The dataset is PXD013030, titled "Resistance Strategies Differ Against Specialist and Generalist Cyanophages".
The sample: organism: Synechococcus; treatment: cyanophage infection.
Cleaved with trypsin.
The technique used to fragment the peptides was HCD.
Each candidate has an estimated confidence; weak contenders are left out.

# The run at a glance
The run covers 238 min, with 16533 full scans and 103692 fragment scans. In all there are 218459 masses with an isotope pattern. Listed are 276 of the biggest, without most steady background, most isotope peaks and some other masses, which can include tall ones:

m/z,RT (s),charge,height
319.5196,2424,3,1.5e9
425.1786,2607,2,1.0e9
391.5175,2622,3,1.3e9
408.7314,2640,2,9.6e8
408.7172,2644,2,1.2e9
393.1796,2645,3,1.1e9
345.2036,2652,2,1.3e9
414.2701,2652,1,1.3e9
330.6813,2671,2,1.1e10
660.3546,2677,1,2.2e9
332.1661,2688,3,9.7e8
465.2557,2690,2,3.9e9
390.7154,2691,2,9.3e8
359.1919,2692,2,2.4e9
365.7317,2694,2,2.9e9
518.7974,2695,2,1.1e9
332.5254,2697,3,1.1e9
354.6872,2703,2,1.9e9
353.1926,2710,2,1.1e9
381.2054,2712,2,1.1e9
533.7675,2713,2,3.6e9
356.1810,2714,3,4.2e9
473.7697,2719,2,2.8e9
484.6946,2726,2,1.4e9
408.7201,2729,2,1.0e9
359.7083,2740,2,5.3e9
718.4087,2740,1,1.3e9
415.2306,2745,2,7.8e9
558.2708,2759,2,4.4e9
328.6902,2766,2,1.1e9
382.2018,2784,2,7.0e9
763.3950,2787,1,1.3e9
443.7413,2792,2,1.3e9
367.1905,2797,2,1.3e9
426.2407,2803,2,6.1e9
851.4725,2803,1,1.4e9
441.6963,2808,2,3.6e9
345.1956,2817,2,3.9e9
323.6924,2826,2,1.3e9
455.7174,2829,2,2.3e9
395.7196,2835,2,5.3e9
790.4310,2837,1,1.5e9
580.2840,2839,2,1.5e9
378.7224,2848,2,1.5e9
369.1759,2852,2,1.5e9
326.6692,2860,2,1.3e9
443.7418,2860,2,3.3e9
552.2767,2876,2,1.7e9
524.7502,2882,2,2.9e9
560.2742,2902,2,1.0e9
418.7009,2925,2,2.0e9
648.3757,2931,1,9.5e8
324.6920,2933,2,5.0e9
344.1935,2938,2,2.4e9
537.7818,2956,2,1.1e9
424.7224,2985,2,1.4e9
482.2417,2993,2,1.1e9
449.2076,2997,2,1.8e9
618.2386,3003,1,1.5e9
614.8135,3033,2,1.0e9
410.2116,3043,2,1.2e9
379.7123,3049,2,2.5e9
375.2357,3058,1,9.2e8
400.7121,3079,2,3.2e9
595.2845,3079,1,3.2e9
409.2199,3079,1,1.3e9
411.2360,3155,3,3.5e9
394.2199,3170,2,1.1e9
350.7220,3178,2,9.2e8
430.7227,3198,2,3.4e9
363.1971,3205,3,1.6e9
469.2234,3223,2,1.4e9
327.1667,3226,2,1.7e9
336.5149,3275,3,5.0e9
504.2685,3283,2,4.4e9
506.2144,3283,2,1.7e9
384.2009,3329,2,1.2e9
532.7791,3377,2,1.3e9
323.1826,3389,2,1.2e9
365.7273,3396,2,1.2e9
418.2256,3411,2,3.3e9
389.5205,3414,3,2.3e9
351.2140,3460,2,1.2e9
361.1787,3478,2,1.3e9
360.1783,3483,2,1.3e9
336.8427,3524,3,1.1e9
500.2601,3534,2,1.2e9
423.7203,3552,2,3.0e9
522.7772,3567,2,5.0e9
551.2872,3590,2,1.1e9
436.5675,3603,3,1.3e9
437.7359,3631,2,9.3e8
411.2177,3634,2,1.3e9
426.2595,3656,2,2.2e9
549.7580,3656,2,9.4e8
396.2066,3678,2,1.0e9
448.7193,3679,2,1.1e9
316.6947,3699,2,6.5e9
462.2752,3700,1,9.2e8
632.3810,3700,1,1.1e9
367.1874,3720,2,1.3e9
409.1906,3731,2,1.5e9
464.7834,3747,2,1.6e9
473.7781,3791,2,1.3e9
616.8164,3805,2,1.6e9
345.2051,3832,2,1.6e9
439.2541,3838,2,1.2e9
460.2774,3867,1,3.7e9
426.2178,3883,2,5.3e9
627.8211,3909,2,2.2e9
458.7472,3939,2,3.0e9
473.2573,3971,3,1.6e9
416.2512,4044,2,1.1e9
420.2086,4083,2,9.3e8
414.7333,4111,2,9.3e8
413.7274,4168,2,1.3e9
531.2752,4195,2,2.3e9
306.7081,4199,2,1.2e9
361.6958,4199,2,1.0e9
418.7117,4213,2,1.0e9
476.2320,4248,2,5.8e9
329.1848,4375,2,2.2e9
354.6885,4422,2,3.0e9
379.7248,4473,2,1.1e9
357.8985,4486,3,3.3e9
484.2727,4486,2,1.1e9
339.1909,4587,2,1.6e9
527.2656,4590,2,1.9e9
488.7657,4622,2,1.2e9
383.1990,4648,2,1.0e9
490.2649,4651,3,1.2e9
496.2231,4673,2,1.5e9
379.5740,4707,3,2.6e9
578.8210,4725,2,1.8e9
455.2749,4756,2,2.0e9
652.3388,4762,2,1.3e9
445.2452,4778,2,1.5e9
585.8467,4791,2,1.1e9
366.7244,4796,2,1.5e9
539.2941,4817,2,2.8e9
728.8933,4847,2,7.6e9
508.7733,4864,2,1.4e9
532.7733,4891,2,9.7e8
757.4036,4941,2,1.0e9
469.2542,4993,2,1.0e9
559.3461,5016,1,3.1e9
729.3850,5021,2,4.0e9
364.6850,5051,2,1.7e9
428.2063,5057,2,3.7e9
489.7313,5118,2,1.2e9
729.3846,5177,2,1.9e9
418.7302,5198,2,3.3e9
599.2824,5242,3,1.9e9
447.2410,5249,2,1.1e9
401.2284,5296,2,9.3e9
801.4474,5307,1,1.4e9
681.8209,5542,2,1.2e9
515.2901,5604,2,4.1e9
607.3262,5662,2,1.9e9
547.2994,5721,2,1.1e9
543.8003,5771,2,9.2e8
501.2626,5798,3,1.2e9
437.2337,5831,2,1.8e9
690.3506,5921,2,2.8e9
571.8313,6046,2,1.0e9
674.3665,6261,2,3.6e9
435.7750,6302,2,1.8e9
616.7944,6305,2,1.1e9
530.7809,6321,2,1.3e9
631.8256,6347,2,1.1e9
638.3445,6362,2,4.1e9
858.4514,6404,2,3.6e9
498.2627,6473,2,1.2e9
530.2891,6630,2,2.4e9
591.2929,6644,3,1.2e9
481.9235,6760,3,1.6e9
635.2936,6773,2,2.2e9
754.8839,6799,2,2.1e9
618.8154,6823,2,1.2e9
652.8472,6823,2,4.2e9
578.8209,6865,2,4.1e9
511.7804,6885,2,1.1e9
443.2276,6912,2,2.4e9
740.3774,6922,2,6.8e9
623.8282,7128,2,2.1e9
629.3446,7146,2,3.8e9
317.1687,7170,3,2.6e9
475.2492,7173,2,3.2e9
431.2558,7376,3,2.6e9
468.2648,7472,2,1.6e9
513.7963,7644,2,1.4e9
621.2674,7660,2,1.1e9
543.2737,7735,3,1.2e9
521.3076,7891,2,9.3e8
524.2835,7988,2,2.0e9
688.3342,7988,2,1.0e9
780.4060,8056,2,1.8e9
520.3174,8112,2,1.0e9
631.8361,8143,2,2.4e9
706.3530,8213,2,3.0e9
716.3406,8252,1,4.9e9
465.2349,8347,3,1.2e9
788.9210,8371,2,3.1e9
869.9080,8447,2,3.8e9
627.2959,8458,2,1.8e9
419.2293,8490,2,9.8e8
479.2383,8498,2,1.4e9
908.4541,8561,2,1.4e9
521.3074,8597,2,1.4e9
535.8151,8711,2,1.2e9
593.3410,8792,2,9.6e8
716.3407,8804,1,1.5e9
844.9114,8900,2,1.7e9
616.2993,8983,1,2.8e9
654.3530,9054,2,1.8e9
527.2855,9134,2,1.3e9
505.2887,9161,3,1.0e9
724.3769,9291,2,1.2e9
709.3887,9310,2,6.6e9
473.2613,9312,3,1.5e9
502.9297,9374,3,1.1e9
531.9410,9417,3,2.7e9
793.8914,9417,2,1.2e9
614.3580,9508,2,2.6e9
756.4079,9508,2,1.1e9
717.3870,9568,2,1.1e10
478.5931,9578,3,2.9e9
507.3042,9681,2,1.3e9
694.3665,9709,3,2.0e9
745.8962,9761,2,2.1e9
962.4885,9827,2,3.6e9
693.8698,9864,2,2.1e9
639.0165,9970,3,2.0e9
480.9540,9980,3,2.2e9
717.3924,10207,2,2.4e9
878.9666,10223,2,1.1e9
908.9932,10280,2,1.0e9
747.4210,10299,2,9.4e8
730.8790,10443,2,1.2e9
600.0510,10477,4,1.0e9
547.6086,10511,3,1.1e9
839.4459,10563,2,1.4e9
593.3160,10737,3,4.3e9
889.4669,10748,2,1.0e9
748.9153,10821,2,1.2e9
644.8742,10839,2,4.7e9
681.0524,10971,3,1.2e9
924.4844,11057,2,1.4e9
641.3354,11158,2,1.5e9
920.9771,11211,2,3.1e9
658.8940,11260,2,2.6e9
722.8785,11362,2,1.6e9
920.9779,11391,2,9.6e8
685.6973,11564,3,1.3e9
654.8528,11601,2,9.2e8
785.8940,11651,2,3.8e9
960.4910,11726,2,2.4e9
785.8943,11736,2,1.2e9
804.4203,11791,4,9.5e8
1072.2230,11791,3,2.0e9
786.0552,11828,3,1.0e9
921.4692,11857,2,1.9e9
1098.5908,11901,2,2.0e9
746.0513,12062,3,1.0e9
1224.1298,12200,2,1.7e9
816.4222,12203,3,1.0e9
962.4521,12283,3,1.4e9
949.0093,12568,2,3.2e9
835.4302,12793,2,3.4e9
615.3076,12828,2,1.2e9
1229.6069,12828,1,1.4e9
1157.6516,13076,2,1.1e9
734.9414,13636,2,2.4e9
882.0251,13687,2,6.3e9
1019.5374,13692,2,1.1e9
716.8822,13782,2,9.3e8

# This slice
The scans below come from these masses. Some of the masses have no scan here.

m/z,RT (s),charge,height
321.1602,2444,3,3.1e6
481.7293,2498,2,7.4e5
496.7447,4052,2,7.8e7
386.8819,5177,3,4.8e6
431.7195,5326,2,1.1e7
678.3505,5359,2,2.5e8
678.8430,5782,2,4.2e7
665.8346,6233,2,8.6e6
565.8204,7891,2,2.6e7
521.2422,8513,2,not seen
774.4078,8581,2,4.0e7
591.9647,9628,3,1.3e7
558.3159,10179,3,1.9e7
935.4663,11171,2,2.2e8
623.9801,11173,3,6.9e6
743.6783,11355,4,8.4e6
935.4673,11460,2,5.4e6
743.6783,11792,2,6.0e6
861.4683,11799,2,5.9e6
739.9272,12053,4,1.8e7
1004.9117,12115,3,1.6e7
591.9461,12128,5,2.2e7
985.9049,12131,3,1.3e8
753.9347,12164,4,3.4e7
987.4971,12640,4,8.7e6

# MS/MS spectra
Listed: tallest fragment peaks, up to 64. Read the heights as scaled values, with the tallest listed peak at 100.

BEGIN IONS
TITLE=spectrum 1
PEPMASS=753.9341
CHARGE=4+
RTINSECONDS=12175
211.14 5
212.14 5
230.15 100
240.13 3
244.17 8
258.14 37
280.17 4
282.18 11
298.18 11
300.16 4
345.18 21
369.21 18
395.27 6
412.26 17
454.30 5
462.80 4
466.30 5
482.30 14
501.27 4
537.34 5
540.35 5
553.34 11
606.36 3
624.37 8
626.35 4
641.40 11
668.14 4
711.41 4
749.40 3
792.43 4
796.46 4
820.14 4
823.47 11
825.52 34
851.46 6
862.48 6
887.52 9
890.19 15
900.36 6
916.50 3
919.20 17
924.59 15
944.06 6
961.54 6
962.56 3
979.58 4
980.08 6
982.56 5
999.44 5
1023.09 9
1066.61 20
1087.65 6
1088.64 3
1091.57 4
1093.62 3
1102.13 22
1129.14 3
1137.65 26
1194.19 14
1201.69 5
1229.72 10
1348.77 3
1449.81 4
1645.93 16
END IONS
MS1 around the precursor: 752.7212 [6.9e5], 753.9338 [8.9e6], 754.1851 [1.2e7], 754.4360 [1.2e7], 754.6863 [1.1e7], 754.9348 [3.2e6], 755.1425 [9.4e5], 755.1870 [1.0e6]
Candidate sequences:
#1 [Carbamidomethyl]-TVSPLALAASSAIKPVTFNYVALTKPAPK: possible, 55%
#2 other: possible, 45%
Peak labels:
- int. PL, 211.14
- a2, 230.15
- b2-H2O, 240.13
- y2, 244.17
- b2, 258.14
- int. PLA, 282.18
- y3-NH3, 298.18
- b3, 345.18
- int. SPLA, 369.21
- int. PLAL, 395.27
- y4, 412.26
- y9^2, 462.80
- int. PLALA, 466.30
- int. PLALAA, 537.34
- y5, 540.35
- y6-NH3, 624.37
- b6, 626.35
- y6, 641.40
- y20^3, 711.41
- y23^3, 796.46
- y24^3, 820.14
- y15^2, 823.47
- y8, 825.52
- y16^2, 887.52
- y26^3, 890.19
- y27^3, 919.20
- y9, 924.59
- y17^2, 944.06
- y18^2, 979.58
- y18^2 M+1, 980.08
- y19^2, 1023.09
- y20^2, 1066.61
- y10, 1087.65
- y21-NH3^2, 1093.62
- y21^2, 1102.13
- y22-NH3^2, 1129.14
- y22^2, 1137.65
- y23^2, 1194.19
- y11, 1201.69
- y24^2, 1229.72
- y12, 1348.77
- y13, 1449.81
- y15, 1645.93

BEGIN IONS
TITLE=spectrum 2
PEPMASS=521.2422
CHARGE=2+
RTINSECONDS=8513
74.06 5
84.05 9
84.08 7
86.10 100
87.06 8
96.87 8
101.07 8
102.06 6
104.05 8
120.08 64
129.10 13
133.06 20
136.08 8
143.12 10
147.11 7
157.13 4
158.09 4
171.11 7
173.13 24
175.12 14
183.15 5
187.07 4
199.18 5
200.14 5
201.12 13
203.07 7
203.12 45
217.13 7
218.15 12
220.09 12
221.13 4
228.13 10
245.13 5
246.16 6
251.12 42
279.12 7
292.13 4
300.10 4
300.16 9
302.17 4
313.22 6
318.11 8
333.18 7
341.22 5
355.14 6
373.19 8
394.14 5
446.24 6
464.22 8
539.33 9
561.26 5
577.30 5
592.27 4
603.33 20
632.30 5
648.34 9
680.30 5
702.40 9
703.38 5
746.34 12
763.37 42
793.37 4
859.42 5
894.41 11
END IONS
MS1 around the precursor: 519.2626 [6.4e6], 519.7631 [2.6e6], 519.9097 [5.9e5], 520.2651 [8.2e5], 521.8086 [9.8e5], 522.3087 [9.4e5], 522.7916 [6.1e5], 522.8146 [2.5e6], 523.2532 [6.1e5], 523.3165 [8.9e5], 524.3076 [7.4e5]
Candidate sequences:
#1 FMDALMDAK: confident, 99%
Peak labels:
- K-NH3 immonium, 84.08
- L/I immonium, 86.10
- M immonium, 104.05
- F immonium, 120.08
- y1-H2O, 129.10
- y1, 147.11
- int. DA, 187.07
- y2-H2O, 200.14
- y2-NH3, 201.12
- y2, 218.15
- a2, 251.12
- b2, 279.12
- int. DAL, 300.16
- int. MDA, 318.11
- y3, 333.18
- b3, 394.14
- y4, 464.22
- y5, 577.30
- y6, 648.34
- y7-NH3, 746.34
- y7, 763.37
- y8, 894.41

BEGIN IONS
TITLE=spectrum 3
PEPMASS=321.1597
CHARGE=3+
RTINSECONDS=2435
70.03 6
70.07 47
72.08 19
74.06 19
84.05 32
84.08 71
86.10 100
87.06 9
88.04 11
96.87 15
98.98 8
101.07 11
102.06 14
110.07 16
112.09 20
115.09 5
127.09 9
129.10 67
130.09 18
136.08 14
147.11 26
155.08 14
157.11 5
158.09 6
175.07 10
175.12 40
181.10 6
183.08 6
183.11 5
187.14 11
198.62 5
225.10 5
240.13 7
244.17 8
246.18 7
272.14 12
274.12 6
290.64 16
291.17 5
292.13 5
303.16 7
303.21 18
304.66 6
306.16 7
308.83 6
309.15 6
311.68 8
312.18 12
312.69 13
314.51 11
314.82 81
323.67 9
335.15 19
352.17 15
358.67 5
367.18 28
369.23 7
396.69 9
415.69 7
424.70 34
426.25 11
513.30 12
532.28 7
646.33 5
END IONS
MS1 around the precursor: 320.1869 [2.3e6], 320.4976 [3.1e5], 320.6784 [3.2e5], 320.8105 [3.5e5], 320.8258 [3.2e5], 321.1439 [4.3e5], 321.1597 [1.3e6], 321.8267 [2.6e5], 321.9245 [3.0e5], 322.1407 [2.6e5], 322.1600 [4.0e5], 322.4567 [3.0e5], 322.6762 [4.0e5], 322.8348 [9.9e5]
Candidate sequences:
#1 LDSNNDKR: probable, 90%
Peak labels:
- K-NH3 immonium, 84.08
- L/I immonium, 86.10
- N immonium, 87.06
- D immonium, 88.04
- R-NH3 immonium, 112.09
- y1-H2O, 157.11
- y1-NH3, 158.09
- y1, 175.12
- y2, 303.21
- y5^2, 323.67
- y6-NH3^2, 358.67
- y6^2, 367.18
- y7-H2O^2, 415.69
- y7^2, 424.70
- y4, 532.28
- y5, 646.33

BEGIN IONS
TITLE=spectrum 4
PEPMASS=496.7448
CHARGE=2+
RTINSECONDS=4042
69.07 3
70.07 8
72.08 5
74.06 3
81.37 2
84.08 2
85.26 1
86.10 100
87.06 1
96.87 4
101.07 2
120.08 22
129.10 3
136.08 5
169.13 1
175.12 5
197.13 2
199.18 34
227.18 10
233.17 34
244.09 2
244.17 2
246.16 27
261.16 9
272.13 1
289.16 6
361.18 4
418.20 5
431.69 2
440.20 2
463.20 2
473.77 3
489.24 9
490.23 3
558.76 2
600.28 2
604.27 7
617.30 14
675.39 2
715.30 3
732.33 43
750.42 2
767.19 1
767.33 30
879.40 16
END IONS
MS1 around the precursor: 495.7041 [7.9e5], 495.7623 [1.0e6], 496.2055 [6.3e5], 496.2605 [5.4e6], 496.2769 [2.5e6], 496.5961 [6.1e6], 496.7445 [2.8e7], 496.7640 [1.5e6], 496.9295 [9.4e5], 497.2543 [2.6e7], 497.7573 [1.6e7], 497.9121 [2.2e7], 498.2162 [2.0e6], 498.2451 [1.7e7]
Candidate sequences:
#1 IFDQAENR: confident, 99%
Peak labels:
- L/I immonium, 86.10
- N immonium, 87.06
- Q immonium, 101.07
- F immonium, 120.08
- y1, 175.12
- a2, 233.17
- int. DQ, 244.09
- b2, 261.16
- y2-NH3, 272.13
- y2, 289.16
- y3, 418.20
- y7-NH3^2, 431.69
- y7^2, 440.20
- y4, 489.24
- y5-NH3, 600.28
- y5, 617.30
- y6-NH3, 715.30
- y6, 732.33
- y7, 879.40

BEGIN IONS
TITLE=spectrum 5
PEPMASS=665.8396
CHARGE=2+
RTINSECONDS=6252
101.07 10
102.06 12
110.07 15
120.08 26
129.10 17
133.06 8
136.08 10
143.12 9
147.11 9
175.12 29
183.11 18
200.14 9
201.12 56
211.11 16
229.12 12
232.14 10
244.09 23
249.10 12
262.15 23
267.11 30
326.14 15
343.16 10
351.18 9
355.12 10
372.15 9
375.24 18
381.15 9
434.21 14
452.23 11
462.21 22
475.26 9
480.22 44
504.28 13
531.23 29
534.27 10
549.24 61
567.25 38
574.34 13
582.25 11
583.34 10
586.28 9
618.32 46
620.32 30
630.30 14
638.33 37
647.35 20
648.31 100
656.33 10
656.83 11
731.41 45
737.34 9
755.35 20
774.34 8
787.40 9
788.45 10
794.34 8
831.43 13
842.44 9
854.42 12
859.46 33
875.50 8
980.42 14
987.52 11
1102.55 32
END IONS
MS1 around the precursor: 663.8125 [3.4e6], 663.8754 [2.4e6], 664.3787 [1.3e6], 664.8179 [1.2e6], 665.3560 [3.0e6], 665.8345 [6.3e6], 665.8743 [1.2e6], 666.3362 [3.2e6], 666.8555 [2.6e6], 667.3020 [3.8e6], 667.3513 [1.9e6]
Candidate sequences:
#1 EVDQQLNELSR: probable, 90%
Peak labels:
- Q immonium, 101.07
- a1, 102.06
- y1, 175.12
- a2, 201.12
- b2-H2O, 211.11
- b2, 229.12
- y2, 262.15
- b3-H2O, 326.14
- int. VDQ, 343.16
- int. DQQ, 372.15
- y3, 375.24
- y4, 504.28
- b5-H2O, 582.25
- y5, 618.32
- parent-H2O^2, 656.83
- y6, 731.41
- y7-NH3, 842.44
- y7, 859.46
- y8, 987.52
- y9, 1102.55

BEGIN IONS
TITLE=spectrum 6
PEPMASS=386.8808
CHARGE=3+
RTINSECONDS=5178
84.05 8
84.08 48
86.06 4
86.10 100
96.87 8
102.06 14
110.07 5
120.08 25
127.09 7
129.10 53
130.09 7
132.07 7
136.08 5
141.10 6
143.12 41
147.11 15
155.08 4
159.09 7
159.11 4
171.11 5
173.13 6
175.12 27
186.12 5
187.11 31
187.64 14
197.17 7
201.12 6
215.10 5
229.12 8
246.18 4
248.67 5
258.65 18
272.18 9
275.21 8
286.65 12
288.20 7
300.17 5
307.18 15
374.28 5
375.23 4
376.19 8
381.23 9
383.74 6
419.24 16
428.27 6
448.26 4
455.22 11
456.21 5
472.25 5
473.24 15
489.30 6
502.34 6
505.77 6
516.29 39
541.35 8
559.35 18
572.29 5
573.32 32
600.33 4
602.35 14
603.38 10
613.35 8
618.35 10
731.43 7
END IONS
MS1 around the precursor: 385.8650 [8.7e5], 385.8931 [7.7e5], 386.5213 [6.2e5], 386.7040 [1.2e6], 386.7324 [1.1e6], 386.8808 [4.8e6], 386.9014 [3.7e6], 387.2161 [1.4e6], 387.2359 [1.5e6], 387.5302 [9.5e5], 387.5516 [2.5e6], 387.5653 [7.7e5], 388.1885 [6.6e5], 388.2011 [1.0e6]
Candidate sequences:
#1 KENTLGPMLR: confident, 99%
Peak labels:
- E-H2O immonium, 84.05
- K-NH3 immonium, 84.08
- L/I immonium, 86.10
- E immonium, 102.06
- y1, 175.12
- y4^2, 258.65
- y2, 288.20
- y3, 419.24
- b4-H2O, 455.22
- b4-NH3, 456.21
- b4, 473.24
- y4, 516.29
- y5, 573.32

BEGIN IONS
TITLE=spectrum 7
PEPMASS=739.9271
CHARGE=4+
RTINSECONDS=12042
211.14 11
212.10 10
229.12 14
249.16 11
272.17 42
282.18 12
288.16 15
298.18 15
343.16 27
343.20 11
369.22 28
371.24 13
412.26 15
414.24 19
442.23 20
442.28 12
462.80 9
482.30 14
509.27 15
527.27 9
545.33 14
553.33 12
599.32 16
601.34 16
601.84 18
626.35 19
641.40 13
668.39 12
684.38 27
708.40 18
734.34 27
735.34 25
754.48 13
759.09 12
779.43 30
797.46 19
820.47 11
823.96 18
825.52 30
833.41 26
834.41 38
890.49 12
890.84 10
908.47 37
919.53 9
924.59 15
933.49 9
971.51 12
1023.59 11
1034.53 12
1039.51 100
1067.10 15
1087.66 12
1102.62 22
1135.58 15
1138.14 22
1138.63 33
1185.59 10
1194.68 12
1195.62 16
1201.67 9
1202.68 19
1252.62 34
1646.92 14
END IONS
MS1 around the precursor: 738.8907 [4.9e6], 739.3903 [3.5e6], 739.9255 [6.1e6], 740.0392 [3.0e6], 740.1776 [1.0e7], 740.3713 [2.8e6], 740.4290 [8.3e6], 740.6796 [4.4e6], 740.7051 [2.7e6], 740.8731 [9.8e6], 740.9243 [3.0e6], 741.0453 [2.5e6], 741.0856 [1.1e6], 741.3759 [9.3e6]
Candidate sequences:
#1 TVSPLALAASSAIKPVTFN[Deamidated]YVALTKPAPK: confident, 99%
Peak labels:
- int. PLA, 282.18
- b3, 288.16
- y3-NH3, 298.18
- int. LAAS, 343.20
- int. SPLA, 369.22
- y4, 412.26
- y9^2, 462.80
- y11^2, 601.84
- y6, 641.40
- y7, 754.48
- y22^3, 759.09
- y24^3, 820.47
- y15^2, 823.96
- y8, 825.52
- y27^3, 919.53
- y9, 924.59
- y19^2, 1023.59
- y20^2, 1067.10
- y10, 1087.66
- y21^2, 1102.62
- y22^2, 1138.14
- y23^2, 1194.68
- y11, 1202.68
- y15, 1646.92

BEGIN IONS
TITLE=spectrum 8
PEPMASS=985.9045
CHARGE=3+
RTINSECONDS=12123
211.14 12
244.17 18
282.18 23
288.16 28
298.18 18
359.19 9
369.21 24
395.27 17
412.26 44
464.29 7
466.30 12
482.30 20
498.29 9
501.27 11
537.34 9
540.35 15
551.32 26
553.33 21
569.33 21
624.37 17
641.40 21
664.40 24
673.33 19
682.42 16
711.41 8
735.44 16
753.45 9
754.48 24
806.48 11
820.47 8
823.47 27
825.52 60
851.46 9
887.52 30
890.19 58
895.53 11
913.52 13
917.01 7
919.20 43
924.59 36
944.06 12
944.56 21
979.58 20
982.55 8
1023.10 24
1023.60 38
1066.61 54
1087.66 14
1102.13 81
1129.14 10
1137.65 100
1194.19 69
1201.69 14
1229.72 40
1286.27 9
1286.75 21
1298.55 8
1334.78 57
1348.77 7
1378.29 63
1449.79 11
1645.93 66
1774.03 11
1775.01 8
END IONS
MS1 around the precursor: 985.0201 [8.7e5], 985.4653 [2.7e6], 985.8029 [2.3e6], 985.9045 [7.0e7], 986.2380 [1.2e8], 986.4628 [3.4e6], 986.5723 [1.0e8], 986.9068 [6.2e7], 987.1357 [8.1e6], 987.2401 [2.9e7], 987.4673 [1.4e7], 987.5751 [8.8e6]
Against scan 7, the neutral mass is about 0.99 Da lighter. The peaks in common include that scan's b3, y4, y6, y7, y8, y9 and y10. Shifted by that mass, divided by the ion's charge: that scan's y11 to 1201.69, y15 to 1645.93, y15^2 to 823.47, y19^2 to 1023.10, y20^2 to 1066.61.
Candidate sequences:
#1 TVSPLALAASSAIKPVTFNYVALTKPAPK: confident, 99%
Peak labels:
- int. PL, 211.14
- y2, 244.17
- int. PLA, 282.18
- b3, 288.16
- y3-NH3, 298.18
- int. SSAI, 359.19
- int. SPLA, 369.21
- int. PLAL, 395.27
- y4, 412.26
- int. PLALA, 466.30
- b5, 498.29
- int. PLALAA, 537.34
- y5, 540.35
- b6-H2O, 551.32
- b6, 569.33
- y6-NH3, 624.37
- y6, 641.40
- b7-H2O, 664.40
- b7, 682.42
- b8-H2O, 735.44
- b8, 753.45
- y7, 754.48
- b9-H2O, 806.48
- y15^2, 823.47
- y8, 825.52
- y16^2, 887.52
- y26^3, 890.19
- y27^3, 919.20
- y9, 924.59
- y17^2, 944.06
- y17^2 M+1, 944.56
- y18^2, 979.58
- y19^2, 1023.10
- y19^2 M+1, 1023.60
- y20^2, 1066.61
- y10, 1087.66
- y21^2, 1102.13
- y22-NH3^2, 1129.14
- y22^2, 1137.65
- y23^2, 1194.19
- y11, 1201.69
- y24^2, 1229.72
- y26^2, 1334.78
- y12, 1348.77
- y27^2, 1378.29
- y13, 1449.79
- y15, 1645.93
- y16, 1774.03

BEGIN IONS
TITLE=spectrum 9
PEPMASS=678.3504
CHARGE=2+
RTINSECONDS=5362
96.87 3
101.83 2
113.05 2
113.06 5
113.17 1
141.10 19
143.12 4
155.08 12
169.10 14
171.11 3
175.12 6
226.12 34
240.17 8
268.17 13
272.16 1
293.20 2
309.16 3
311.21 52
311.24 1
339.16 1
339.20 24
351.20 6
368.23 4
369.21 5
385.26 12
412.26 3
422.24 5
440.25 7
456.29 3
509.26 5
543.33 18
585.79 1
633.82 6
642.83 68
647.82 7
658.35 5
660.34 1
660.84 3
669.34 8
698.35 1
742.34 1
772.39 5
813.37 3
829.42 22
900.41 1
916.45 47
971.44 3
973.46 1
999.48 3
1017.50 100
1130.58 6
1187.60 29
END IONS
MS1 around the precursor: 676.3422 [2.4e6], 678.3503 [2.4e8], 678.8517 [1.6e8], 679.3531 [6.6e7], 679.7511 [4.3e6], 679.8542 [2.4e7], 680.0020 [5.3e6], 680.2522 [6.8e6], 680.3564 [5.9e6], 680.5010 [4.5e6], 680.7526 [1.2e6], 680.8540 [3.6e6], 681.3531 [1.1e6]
Candidate sequences:
#1 APGITSGNDSAPLR: confident, 99%
Peak labels:
- a2, 141.10
- int. GI-CO, 143.12
- int. PG, 155.08
- b2, 169.10
- int. GI, 171.11
- y1, 175.12
- b3, 226.12
- int. PGI, 268.17
- int. GIT, 272.16
- a4, 311.21
- b4, 339.20
- y3-NH3, 368.23
- int. PGIT, 369.21
- y3, 385.26
- a5, 412.26
- b5-H2O, 422.24
- b5, 440.25
- y4, 456.29
- y5, 543.33
- y12-NH3^2, 585.79
- y13-H2O^2, 633.82
- y13^2, 642.83
- y6, 658.35
- parent-H2O^2, 669.34
- b8, 698.35
- y7, 772.39
- b9, 813.37
- y8, 829.42
- b10, 900.41
- y9, 916.45
- b11, 971.44
- y10-H2O, 999.48
- y10, 1017.50
- y11, 1130.58
- y12, 1187.60

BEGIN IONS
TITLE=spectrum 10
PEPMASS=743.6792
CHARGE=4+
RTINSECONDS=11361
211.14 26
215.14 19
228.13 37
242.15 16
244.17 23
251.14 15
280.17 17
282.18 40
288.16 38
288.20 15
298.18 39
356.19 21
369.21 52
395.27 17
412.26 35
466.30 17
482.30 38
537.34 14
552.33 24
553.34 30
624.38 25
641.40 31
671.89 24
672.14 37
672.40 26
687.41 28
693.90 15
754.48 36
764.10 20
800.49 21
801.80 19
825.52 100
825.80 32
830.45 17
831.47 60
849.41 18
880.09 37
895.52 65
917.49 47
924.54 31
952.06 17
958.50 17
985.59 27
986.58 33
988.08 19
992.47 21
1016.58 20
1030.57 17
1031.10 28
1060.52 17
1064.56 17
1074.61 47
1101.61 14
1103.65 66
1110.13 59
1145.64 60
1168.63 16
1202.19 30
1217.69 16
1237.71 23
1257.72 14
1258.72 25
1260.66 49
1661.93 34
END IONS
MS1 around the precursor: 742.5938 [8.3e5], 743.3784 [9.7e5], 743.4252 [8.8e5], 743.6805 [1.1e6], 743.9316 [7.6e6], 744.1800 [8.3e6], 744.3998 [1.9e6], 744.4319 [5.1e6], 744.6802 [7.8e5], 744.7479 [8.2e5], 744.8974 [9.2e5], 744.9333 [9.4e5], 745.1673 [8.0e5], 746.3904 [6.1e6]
Candidate sequences: unknown

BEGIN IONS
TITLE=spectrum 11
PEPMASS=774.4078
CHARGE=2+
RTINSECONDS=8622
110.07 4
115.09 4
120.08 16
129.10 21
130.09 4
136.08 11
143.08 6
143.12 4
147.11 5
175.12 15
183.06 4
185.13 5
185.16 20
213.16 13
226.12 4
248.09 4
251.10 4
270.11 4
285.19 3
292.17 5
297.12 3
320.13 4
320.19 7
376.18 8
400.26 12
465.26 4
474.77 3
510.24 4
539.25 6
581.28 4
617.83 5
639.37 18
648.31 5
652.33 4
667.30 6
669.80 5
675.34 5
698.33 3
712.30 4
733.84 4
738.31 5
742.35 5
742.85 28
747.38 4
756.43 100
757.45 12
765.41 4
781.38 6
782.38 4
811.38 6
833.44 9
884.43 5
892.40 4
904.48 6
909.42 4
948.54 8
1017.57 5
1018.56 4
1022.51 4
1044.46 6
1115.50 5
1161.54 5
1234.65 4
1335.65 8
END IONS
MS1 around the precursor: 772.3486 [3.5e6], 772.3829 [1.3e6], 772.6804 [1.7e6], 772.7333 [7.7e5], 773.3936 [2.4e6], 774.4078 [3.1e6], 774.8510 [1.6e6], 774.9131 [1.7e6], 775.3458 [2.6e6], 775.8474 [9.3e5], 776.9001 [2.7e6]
Candidate sequences:
#1 AAAAM[Oxidation]VLAGLAAN[Deamidated]GTTK: possible, 50%
#2 other: possible, 50%
Peak labels:
- a2, 115.09
- y1-H2O, 129.10
- y1-NH3, 130.09
- b2, 143.08
- y1, 147.11
- parent-H2O^2, 765.41
- y9, 833.44
- y10, 904.48
- y11, 1017.57

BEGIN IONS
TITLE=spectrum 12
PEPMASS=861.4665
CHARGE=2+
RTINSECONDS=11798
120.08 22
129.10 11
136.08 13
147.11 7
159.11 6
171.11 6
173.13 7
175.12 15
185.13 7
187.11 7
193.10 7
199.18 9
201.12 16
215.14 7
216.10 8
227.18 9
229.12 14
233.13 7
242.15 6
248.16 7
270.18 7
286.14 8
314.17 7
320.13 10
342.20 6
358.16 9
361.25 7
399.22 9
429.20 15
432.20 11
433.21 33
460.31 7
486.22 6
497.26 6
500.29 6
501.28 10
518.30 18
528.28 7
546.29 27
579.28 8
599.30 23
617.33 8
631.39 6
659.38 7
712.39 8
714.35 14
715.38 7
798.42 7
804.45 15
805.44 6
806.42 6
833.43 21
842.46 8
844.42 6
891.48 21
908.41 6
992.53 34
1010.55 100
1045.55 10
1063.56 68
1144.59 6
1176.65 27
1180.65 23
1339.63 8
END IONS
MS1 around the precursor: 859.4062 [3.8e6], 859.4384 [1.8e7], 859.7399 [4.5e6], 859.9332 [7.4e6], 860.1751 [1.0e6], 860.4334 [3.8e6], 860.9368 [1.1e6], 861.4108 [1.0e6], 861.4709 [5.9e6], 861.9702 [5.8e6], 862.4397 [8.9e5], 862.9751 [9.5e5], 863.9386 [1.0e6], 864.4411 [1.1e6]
Candidate sequences:
#1 LGFDLIATSGTADVLTK: probable, 90%
Peak labels:
- F immonium, 120.08
- y1-H2O, 129.10
- y1, 147.11
- b2, 171.11
- y2, 248.16
- int. ADV, 286.14
- int. GFD, 320.13
- int. DLI, 342.20
- y3, 361.25
- int. ADVL, 399.22
- b4, 433.21
- y4, 460.31
- a5, 518.30
- b5-H2O, 528.28
- b5, 546.29
- b6, 659.38
- y8, 804.45
- y9, 891.48
- y10, 992.53
- y11-H2O, 1045.55
- y11, 1063.56
- y12, 1176.65

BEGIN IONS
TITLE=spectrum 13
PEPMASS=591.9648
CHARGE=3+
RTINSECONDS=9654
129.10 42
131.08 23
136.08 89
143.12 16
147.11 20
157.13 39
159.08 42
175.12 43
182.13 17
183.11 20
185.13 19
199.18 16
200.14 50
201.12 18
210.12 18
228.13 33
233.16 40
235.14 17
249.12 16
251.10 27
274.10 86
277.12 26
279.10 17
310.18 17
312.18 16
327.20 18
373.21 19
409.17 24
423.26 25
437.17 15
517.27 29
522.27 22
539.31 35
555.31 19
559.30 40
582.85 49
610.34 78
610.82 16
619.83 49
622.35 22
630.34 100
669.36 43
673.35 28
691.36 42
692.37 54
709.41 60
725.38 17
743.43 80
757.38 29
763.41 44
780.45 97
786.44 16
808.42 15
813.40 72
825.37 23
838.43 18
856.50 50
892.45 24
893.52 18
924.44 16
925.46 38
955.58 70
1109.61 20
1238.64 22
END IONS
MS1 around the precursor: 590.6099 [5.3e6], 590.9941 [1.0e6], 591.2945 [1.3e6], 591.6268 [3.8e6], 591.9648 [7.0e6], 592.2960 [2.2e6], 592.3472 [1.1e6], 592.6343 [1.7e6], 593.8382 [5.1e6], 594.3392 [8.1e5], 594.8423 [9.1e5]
Candidate sequences:
#1 TGDYVEDTIAVAHNLR: confident, 99%
Peak labels:
- a2, 131.08
- Y immonium, 136.08
- int. IA-CO, 157.13
- b2, 159.08
- y1, 175.12
- int. IA, 185.13
- int. NL-CO, 200.14
- int. NL, 228.13
- int. DY-CO, 251.10
- b3, 274.10
- int. DY, 279.10
- a4, 409.17
- b4, 437.17
- y4, 539.31
- y10^2, 555.31
- y5, 610.34
- y11-H2O^2, 610.82
- y11^2, 619.83
- y12^2, 669.36
- y6, 709.41
- y7, 780.45
- y8, 893.52
- y10, 1109.61
- y11, 1238.64

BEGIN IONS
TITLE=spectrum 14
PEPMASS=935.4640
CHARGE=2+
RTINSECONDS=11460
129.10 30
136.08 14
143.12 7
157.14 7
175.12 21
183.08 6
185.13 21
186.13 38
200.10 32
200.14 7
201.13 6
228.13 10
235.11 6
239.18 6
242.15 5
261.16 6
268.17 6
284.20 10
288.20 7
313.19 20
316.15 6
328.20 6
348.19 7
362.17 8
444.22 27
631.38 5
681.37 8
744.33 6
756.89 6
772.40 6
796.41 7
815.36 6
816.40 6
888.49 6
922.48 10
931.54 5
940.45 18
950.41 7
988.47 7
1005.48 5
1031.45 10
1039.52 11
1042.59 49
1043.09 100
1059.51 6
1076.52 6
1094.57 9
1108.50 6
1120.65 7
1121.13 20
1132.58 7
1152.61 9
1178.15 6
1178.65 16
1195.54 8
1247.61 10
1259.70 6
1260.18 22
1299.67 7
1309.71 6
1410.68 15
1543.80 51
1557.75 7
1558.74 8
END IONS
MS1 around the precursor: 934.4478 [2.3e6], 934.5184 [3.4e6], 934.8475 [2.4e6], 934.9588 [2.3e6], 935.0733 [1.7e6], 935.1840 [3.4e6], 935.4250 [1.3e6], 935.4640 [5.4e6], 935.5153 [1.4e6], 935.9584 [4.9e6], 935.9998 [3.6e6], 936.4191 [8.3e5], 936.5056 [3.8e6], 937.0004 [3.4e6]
Candidate sequences:
#1 AQLFYDSDADLGLLNSK: probable, 90%
Peak labels:
- Y immonium, 136.08
- b2-NH3, 183.08
- b2, 200.10
- b3, 313.19
- y3, 348.19
- y6, 631.38
- y11, 1132.58
- y12, 1247.61
- y13, 1410.68
- y14, 1557.75

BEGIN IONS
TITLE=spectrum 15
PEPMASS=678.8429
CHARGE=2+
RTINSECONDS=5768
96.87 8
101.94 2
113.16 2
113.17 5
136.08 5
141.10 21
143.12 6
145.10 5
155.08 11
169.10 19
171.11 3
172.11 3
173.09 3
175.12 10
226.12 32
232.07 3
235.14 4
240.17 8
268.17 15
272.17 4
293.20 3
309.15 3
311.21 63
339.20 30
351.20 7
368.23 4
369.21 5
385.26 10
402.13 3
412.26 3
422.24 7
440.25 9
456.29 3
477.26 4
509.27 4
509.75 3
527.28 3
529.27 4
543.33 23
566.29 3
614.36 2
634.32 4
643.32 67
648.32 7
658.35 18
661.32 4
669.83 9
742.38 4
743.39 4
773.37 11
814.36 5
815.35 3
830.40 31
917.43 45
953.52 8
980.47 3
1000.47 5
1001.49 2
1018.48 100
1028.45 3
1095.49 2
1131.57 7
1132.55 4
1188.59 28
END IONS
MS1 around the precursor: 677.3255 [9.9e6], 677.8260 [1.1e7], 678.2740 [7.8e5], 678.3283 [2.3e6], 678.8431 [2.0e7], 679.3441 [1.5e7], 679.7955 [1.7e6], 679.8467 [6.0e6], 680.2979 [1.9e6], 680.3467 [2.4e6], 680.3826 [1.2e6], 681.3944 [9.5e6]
Compared with scan 9, the neutral mass is about 0.98 Da heavier. Shared peaks include scan 9's b3, b4, b5, y1, y3, y4, y5 and y6. Shifted by that mass: that scan's b9 to 814.36, y7 to 773.37, y8 to 830.40, y9 to 917.43, y10 to 1018.48.
Candidate sequences:
#1 APGITSGN[Deamidated]DSAPLR: confident, 99%
Peak labels:
- a2, 141.10
- int. GI-CO, 143.12
- int. PG, 155.08
- b2, 169.10
- int. GI, 171.11
- y1, 175.12
- b3, 226.12
- int. PGI, 268.17
- a4, 311.21
- b4, 339.20
- y3-NH3, 368.23
- int. PGIT, 369.21
- y3, 385.26
- a5, 412.26
- b5-H2O, 422.24
- b5, 440.25
- y4, 456.29
- b6-H2O, 509.27
- y10^2, 509.75
- b6, 527.28
- y5, 543.33
- y11^2, 566.29
- y13-H2O^2, 634.32
- y13^2, 643.32
- y6, 658.35
- parent-H2O^2, 669.83
- y7, 773.37
- b9, 814.36
- y8, 830.40
- y9, 917.43
- y10-H2O, 1000.47
- y10, 1018.48
- y11, 1131.57
- y12, 1188.59

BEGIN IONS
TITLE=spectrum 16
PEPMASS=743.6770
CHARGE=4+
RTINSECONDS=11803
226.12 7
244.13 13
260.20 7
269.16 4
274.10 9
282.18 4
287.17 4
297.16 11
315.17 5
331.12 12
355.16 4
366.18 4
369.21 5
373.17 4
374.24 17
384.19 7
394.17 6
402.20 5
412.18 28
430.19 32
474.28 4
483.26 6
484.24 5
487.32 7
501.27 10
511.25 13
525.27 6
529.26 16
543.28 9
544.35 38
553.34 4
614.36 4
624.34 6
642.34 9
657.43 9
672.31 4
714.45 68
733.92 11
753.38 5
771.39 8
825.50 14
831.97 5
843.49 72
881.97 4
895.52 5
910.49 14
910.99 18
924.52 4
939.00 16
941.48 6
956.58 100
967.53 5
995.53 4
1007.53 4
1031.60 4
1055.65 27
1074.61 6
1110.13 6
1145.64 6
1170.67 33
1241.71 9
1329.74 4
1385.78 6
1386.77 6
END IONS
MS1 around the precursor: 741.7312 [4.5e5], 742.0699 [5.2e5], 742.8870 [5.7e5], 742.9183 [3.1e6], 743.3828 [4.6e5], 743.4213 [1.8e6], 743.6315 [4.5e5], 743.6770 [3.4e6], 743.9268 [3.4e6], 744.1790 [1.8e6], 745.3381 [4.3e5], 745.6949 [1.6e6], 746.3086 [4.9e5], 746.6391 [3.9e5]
Candidate sequences: unknown

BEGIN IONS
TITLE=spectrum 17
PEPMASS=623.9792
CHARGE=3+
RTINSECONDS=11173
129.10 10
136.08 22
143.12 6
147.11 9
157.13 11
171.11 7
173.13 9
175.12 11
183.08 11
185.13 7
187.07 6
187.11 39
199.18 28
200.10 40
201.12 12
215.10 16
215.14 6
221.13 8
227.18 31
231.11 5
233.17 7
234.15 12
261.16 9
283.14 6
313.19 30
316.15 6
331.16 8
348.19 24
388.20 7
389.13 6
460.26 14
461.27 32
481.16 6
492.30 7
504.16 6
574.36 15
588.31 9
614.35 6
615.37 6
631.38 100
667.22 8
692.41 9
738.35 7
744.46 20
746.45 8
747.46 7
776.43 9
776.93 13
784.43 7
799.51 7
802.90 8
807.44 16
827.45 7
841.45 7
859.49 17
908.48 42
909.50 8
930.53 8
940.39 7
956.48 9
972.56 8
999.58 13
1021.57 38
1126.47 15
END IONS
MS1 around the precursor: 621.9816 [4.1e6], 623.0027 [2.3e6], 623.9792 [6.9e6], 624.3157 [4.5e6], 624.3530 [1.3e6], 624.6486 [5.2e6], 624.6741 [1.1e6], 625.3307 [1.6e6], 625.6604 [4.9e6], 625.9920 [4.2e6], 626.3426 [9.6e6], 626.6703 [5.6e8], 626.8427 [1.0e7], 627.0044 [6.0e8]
The same neutral mass as scan 14, in a different charge state, but 5 min earlier. Shared peaks include that scan's b2, b3, y3 and y6.
Candidate sequences:
#1 AQLFYDSDADLGLLNSK: confident, 99%
Peak labels:
- y1-H2O, 129.10
- Y immonium, 136.08
- int. LG-CO, 143.12
- y1, 147.11
- int. LG, 171.11
- b2-NH3, 183.08
- int. DA, 187.07
- int. LL-CO, 199.18
- b2, 200.10
- int. LL, 227.18
- int. LF-CO, 233.17
- y2, 234.15
- int. LF, 261.16
- b3, 313.19
- y3-NH3, 331.16
- y3, 348.19
- int. DSDA, 389.13
- b4, 460.26
- y4, 461.27
- int. YDSD, 481.16
- y5, 574.36
- y6-NH3, 614.35
- y6, 631.38
- b6, 738.35
- y7, 744.46
- y8, 859.49
- y9, 930.53
- b10, 1126.47

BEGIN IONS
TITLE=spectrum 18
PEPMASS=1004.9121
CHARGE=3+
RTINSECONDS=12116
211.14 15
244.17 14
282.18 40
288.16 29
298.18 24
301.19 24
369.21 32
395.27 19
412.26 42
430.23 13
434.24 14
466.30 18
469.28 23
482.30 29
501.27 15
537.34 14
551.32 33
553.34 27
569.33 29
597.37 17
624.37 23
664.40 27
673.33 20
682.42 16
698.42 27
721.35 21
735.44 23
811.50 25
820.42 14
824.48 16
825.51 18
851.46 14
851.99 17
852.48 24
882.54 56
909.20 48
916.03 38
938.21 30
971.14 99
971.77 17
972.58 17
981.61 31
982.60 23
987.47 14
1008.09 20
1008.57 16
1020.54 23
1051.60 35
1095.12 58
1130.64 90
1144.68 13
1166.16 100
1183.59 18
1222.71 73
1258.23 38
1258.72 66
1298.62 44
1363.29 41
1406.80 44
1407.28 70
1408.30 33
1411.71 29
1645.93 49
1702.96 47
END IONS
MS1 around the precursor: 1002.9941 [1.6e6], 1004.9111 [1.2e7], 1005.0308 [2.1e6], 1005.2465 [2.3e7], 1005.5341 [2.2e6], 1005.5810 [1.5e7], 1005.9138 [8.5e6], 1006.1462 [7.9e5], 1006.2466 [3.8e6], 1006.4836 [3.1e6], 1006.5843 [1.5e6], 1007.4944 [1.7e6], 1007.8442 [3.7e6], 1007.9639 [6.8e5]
Compared with scan 8, the neutral mass is about 57.02 Da heavier. The peaks in common include that scan's b3, b6, b7, y2 and y4. Moved by the same mass: that scan's y5 to 597.37, y6 to 698.42, y7 to 811.50, y8 to 882.54, y9 to 981.61.
Candidate sequences:
#1 TVSPLALAASSAIKPVTFNYVALTK[Carbamidomethyl]PAPK: likely, 70%
#2 other: unlikely, 30%
Peak labels:
- int. PL, 211.14
- y2, 244.17
- int. PLA, 282.18
- b3, 288.16
- y3-NH3, 298.18
- int. SPLA, 369.21
- int. PLAL, 395.27
- y4, 412.26
- int. PLALA, 466.30
- y9-H2O^2, 482.30
- int. PLALAA, 537.34
- b6-H2O, 551.32
- b6, 569.33
- y5, 597.37
- b7-H2O, 664.40
- b7, 682.42
- y6, 698.42
- b8-H2O, 735.44
- y7, 811.50
- b9, 824.48
- y15^2, 851.99
- y15^2 M+1, 852.48
- y8, 882.54
- y26^3, 909.20
- y16^2, 916.03
- y27^3, 938.21
- y17^2, 972.58
- y9, 981.61
- y18^2, 1008.09
- y19^2, 1051.60
- y20^2, 1095.12
- y21^2, 1130.64
- y10, 1144.68
- y22^2, 1166.16
- y23^2, 1222.71
- y24^2, 1258.23
- y11, 1258.72
- y26^2, 1363.29
- y27^2, 1406.80
- y15, 1702.96

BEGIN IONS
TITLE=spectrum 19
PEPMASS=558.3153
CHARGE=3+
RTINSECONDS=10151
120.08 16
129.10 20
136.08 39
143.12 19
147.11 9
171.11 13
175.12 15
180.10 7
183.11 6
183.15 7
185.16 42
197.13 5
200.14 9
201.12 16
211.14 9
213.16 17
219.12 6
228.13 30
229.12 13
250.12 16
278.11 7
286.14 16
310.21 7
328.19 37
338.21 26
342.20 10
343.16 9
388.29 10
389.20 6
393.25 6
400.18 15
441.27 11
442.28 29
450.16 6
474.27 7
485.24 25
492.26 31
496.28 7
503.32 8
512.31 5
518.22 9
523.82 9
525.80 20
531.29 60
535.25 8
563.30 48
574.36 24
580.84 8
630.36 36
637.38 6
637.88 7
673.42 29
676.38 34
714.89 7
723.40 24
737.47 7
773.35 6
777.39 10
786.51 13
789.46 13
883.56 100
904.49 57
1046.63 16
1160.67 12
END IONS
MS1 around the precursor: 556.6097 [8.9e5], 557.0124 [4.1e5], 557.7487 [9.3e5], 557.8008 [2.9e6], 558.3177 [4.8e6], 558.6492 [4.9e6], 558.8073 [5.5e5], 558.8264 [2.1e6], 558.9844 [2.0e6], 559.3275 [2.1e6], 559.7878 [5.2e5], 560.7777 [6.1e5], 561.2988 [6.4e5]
Candidate sequences:
#1 GGLGDINYPLVADLKK: confident, 99%
Peak labels:
- y1-H2O, 129.10
- Y immonium, 136.08
- y1, 147.11
- a3, 200.14
- b3, 228.13
- int. LGD, 286.14
- int. PLV, 310.21
- int. DIN, 343.16
- y3, 388.29
- b5, 400.18
- y8^2, 442.28
- int. PLVAD, 496.28
- y4, 503.32
- y9^2, 523.82
- y5, 574.36
- y10^2, 580.84
- y11^2, 637.38
- y11^2 M+1, 637.88
- y6, 673.42
- y13-NH3^2, 714.89
- y13^2, 723.40
- b8-NH3, 773.35
- y7, 786.51
- y8, 883.56
- y9, 1046.63
- y10, 1160.67

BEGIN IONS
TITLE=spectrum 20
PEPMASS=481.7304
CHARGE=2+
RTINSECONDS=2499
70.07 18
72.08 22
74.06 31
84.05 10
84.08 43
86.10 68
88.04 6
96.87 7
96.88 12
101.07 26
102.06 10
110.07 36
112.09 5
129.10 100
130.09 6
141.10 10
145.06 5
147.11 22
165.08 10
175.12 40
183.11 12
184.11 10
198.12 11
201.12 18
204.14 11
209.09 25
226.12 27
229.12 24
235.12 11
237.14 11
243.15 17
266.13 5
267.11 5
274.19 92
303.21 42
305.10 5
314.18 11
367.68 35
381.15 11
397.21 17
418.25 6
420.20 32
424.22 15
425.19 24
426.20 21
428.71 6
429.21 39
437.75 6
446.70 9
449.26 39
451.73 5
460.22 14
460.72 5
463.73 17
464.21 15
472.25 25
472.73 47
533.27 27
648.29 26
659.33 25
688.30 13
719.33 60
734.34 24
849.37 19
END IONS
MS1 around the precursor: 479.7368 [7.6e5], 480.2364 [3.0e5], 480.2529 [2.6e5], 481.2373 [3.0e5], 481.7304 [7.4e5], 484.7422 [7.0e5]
Against scan 3, the neutral mass is about 0.99 Da heavier. Recurring here: scan 3's y1 and y2. Moved by the same mass, divided by the ion's charge: scan 3's y4 to 533.27, y6^2 to 367.68, y7^2 to 425.19.
Candidate sequences:
#1 LDSNN[Deamidated]DKR: confident, 98%
Peak labels:
- K-NH3 immonium, 84.08
- L/I immonium, 86.10
- D immonium, 88.04
- R-NH3 immonium, 112.09
- y1, 175.12
- a2, 201.12
- b2, 229.12
- y2, 303.21
- y6^2, 367.68
- y3, 418.25
- y7^2, 425.19
- parent-H2O^2, 472.73
- y4, 533.27
- y6, 734.34
- y7, 849.37

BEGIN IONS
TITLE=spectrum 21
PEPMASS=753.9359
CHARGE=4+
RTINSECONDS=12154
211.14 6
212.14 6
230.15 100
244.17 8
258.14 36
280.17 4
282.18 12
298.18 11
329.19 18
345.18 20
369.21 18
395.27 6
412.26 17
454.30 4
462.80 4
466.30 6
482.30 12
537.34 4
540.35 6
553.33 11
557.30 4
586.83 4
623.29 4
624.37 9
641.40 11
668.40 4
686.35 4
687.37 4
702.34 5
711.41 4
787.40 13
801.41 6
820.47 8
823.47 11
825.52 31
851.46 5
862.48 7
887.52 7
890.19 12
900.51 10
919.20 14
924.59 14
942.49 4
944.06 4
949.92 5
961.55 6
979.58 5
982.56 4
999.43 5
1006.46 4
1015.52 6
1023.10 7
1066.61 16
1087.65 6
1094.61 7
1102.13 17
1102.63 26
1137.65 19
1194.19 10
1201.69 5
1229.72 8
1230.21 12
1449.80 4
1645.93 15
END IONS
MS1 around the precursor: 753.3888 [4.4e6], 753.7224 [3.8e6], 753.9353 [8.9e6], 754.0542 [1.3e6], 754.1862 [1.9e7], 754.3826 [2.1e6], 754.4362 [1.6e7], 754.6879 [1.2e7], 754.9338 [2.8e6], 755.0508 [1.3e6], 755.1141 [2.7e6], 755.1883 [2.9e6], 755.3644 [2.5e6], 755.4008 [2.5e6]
Candidate sequences:
#1 [Carbamidomethyl]-TVSPLALAASSAIKPVTFNYVALTKPAPK: possible, 50%
#2 other: possible, 50%
Peak labels:
- int. PL, 211.14
- a2, 230.15
- y2, 244.17
- b2, 258.14
- int. PLA, 282.18
- y3-NH3, 298.18
- b3, 345.18
- int. SPLA, 369.21
- int. PLAL, 395.27
- y4, 412.26
- y9^2, 462.80
- int. PLALA, 466.30
- int. PLALAA, 537.34
- y5, 540.35
- y6-NH3, 624.37
- y6, 641.40
- y20^3, 711.41
- y15^2, 823.47
- y8, 825.52
- y16^2, 887.52
- y26^3, 890.19
- y27^3, 919.20
- y9, 924.59
- y17^2, 944.06
- y18^2, 979.58
- y19^2, 1023.10
- y20^2, 1066.61
- y10, 1087.65
- b21^2, 1094.61
- y21^2, 1102.13
- y21^2 M+1, 1102.63
- y22^2, 1137.65
- y23^2, 1194.19
- y11, 1201.69
- y13, 1449.80
- y15, 1645.93

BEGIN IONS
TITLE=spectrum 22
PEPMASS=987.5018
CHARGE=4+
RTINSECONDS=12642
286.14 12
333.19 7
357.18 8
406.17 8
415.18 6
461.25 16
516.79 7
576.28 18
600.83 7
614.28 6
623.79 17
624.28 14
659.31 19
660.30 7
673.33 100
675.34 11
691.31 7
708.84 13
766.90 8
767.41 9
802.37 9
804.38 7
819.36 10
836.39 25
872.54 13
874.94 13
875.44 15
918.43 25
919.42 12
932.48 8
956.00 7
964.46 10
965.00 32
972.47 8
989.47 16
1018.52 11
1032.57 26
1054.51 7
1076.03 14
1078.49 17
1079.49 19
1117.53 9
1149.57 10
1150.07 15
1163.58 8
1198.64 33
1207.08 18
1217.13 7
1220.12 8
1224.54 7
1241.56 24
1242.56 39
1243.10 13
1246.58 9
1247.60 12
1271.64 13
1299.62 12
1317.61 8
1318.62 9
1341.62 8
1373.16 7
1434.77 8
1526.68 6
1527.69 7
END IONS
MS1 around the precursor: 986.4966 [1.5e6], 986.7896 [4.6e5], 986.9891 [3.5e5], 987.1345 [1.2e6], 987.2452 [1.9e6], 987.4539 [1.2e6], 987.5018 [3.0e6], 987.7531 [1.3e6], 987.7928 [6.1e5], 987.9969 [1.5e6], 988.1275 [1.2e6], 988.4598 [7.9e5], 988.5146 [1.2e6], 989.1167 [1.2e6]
Candidate sequences:
#1 AIQLHPLVC[Carbamidomethyl]PAFNADFDGDQMAVHVPLAIEAQTEAR via the M+2 peak: probable, 90%
Peak labels:
- b9^2, 516.79
- b11^2, 600.83
- y6, 675.34
- b14^2, 766.90
- y7, 804.38
- b8, 872.54
- y17^2, 932.48
- y19^2, 1018.52
- b9, 1032.57
- y20^2, 1076.03
- y21^2, 1149.57
- y21^2 M+1, 1150.07
- y11, 1198.64
- y22^2, 1207.08
- b23-NH3^2, 1247.60
- y24^2, 1299.62
- y25^2, 1373.16
- y13, 1434.77

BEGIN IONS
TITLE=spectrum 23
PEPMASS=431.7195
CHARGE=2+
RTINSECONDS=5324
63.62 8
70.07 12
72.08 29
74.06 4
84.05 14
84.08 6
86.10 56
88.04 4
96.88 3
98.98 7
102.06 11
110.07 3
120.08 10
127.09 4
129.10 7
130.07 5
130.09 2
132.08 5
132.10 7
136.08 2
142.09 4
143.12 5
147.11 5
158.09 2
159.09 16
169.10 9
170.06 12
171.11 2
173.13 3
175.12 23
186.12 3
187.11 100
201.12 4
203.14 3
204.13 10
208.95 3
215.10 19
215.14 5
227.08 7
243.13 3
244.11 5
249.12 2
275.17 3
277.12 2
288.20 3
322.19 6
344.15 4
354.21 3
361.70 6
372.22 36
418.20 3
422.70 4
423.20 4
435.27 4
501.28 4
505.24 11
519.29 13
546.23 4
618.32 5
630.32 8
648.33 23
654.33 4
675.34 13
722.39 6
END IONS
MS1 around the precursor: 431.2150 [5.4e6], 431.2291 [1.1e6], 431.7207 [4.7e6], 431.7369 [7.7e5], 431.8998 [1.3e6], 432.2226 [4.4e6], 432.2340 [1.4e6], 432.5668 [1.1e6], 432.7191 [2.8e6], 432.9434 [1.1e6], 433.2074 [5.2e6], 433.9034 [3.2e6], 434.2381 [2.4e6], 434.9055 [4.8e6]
Candidate sequences:
#1 DVEFPAGK: confident, 99%
Peak labels:
- P immonium, 70.07
- V immonium, 72.08
- E-H2O immonium, 84.05
- K-NH3 immonium, 84.08
- a1, 88.04
- E immonium, 102.06
- F immonium, 120.08
- y1-H2O, 129.10
- y1-NH3, 130.09
- y1, 147.11
- int. PA, 169.10
- y2-H2O, 186.12
- a2, 187.11
- y2, 204.13
- b2, 215.10
- int. EF-CO, 249.12
- y3, 275.17
- int. EF, 277.12
- b3, 344.15
- y4-H2O, 354.21
- y4, 372.22
- parent-NH3^2, 423.20
- y5, 519.29
- y6-H2O, 630.32
- y6, 648.33

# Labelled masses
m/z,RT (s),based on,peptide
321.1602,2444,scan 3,LDSNNDKR
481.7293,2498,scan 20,LDSNN[Deamidated]DKR
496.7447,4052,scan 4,IFDQAENR
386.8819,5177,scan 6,KENTLGPMLR
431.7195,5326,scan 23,DVEFPAGK
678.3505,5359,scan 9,APGITSGNDSAPLR
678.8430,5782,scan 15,APGITSGN[Deamidated]DSAPLR
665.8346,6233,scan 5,EVDQQLNELSR
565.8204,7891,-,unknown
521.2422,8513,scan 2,FMDALMDAK
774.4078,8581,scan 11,AAAAM[Oxidation]VLAGLAAN[Deamidated]GTTK (only a guess)
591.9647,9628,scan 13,TGDYVEDTIAVAHNLR
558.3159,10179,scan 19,GGLGDINYPLVADLKK
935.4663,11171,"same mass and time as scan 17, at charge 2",AQLFYDSDADLGLLNSK
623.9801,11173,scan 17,AQLFYDSDADLGLLNSK
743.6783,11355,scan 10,unknown
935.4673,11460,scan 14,AQLFYDSDADLGLLNSK
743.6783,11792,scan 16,unknown
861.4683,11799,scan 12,LGFDLIATSGTADVLTK
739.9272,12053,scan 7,TVSPLALAASSAIKPVTFN[Deamidated]YVALTKPAPK
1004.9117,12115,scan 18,TVSPLALAASSAIKPVTFNYVALTK[Carbamidomethyl]PAPK (uncertain)
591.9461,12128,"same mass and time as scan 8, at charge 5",TVSPLALAASSAIKPVTFNYVALTKPAPK
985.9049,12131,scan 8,TVSPLALAASSAIKPVTFNYVALTKPAPK
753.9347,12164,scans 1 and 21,[Carbamidomethyl]-TVSPLALAASSAIKPVTFNYVALTKPAPK (uncertain)
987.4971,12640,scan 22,AIQLHPLVC[Carbamidomethyl]PAFNADFDGDQMAVHVPLAIEAQTEAR via the M+2 peak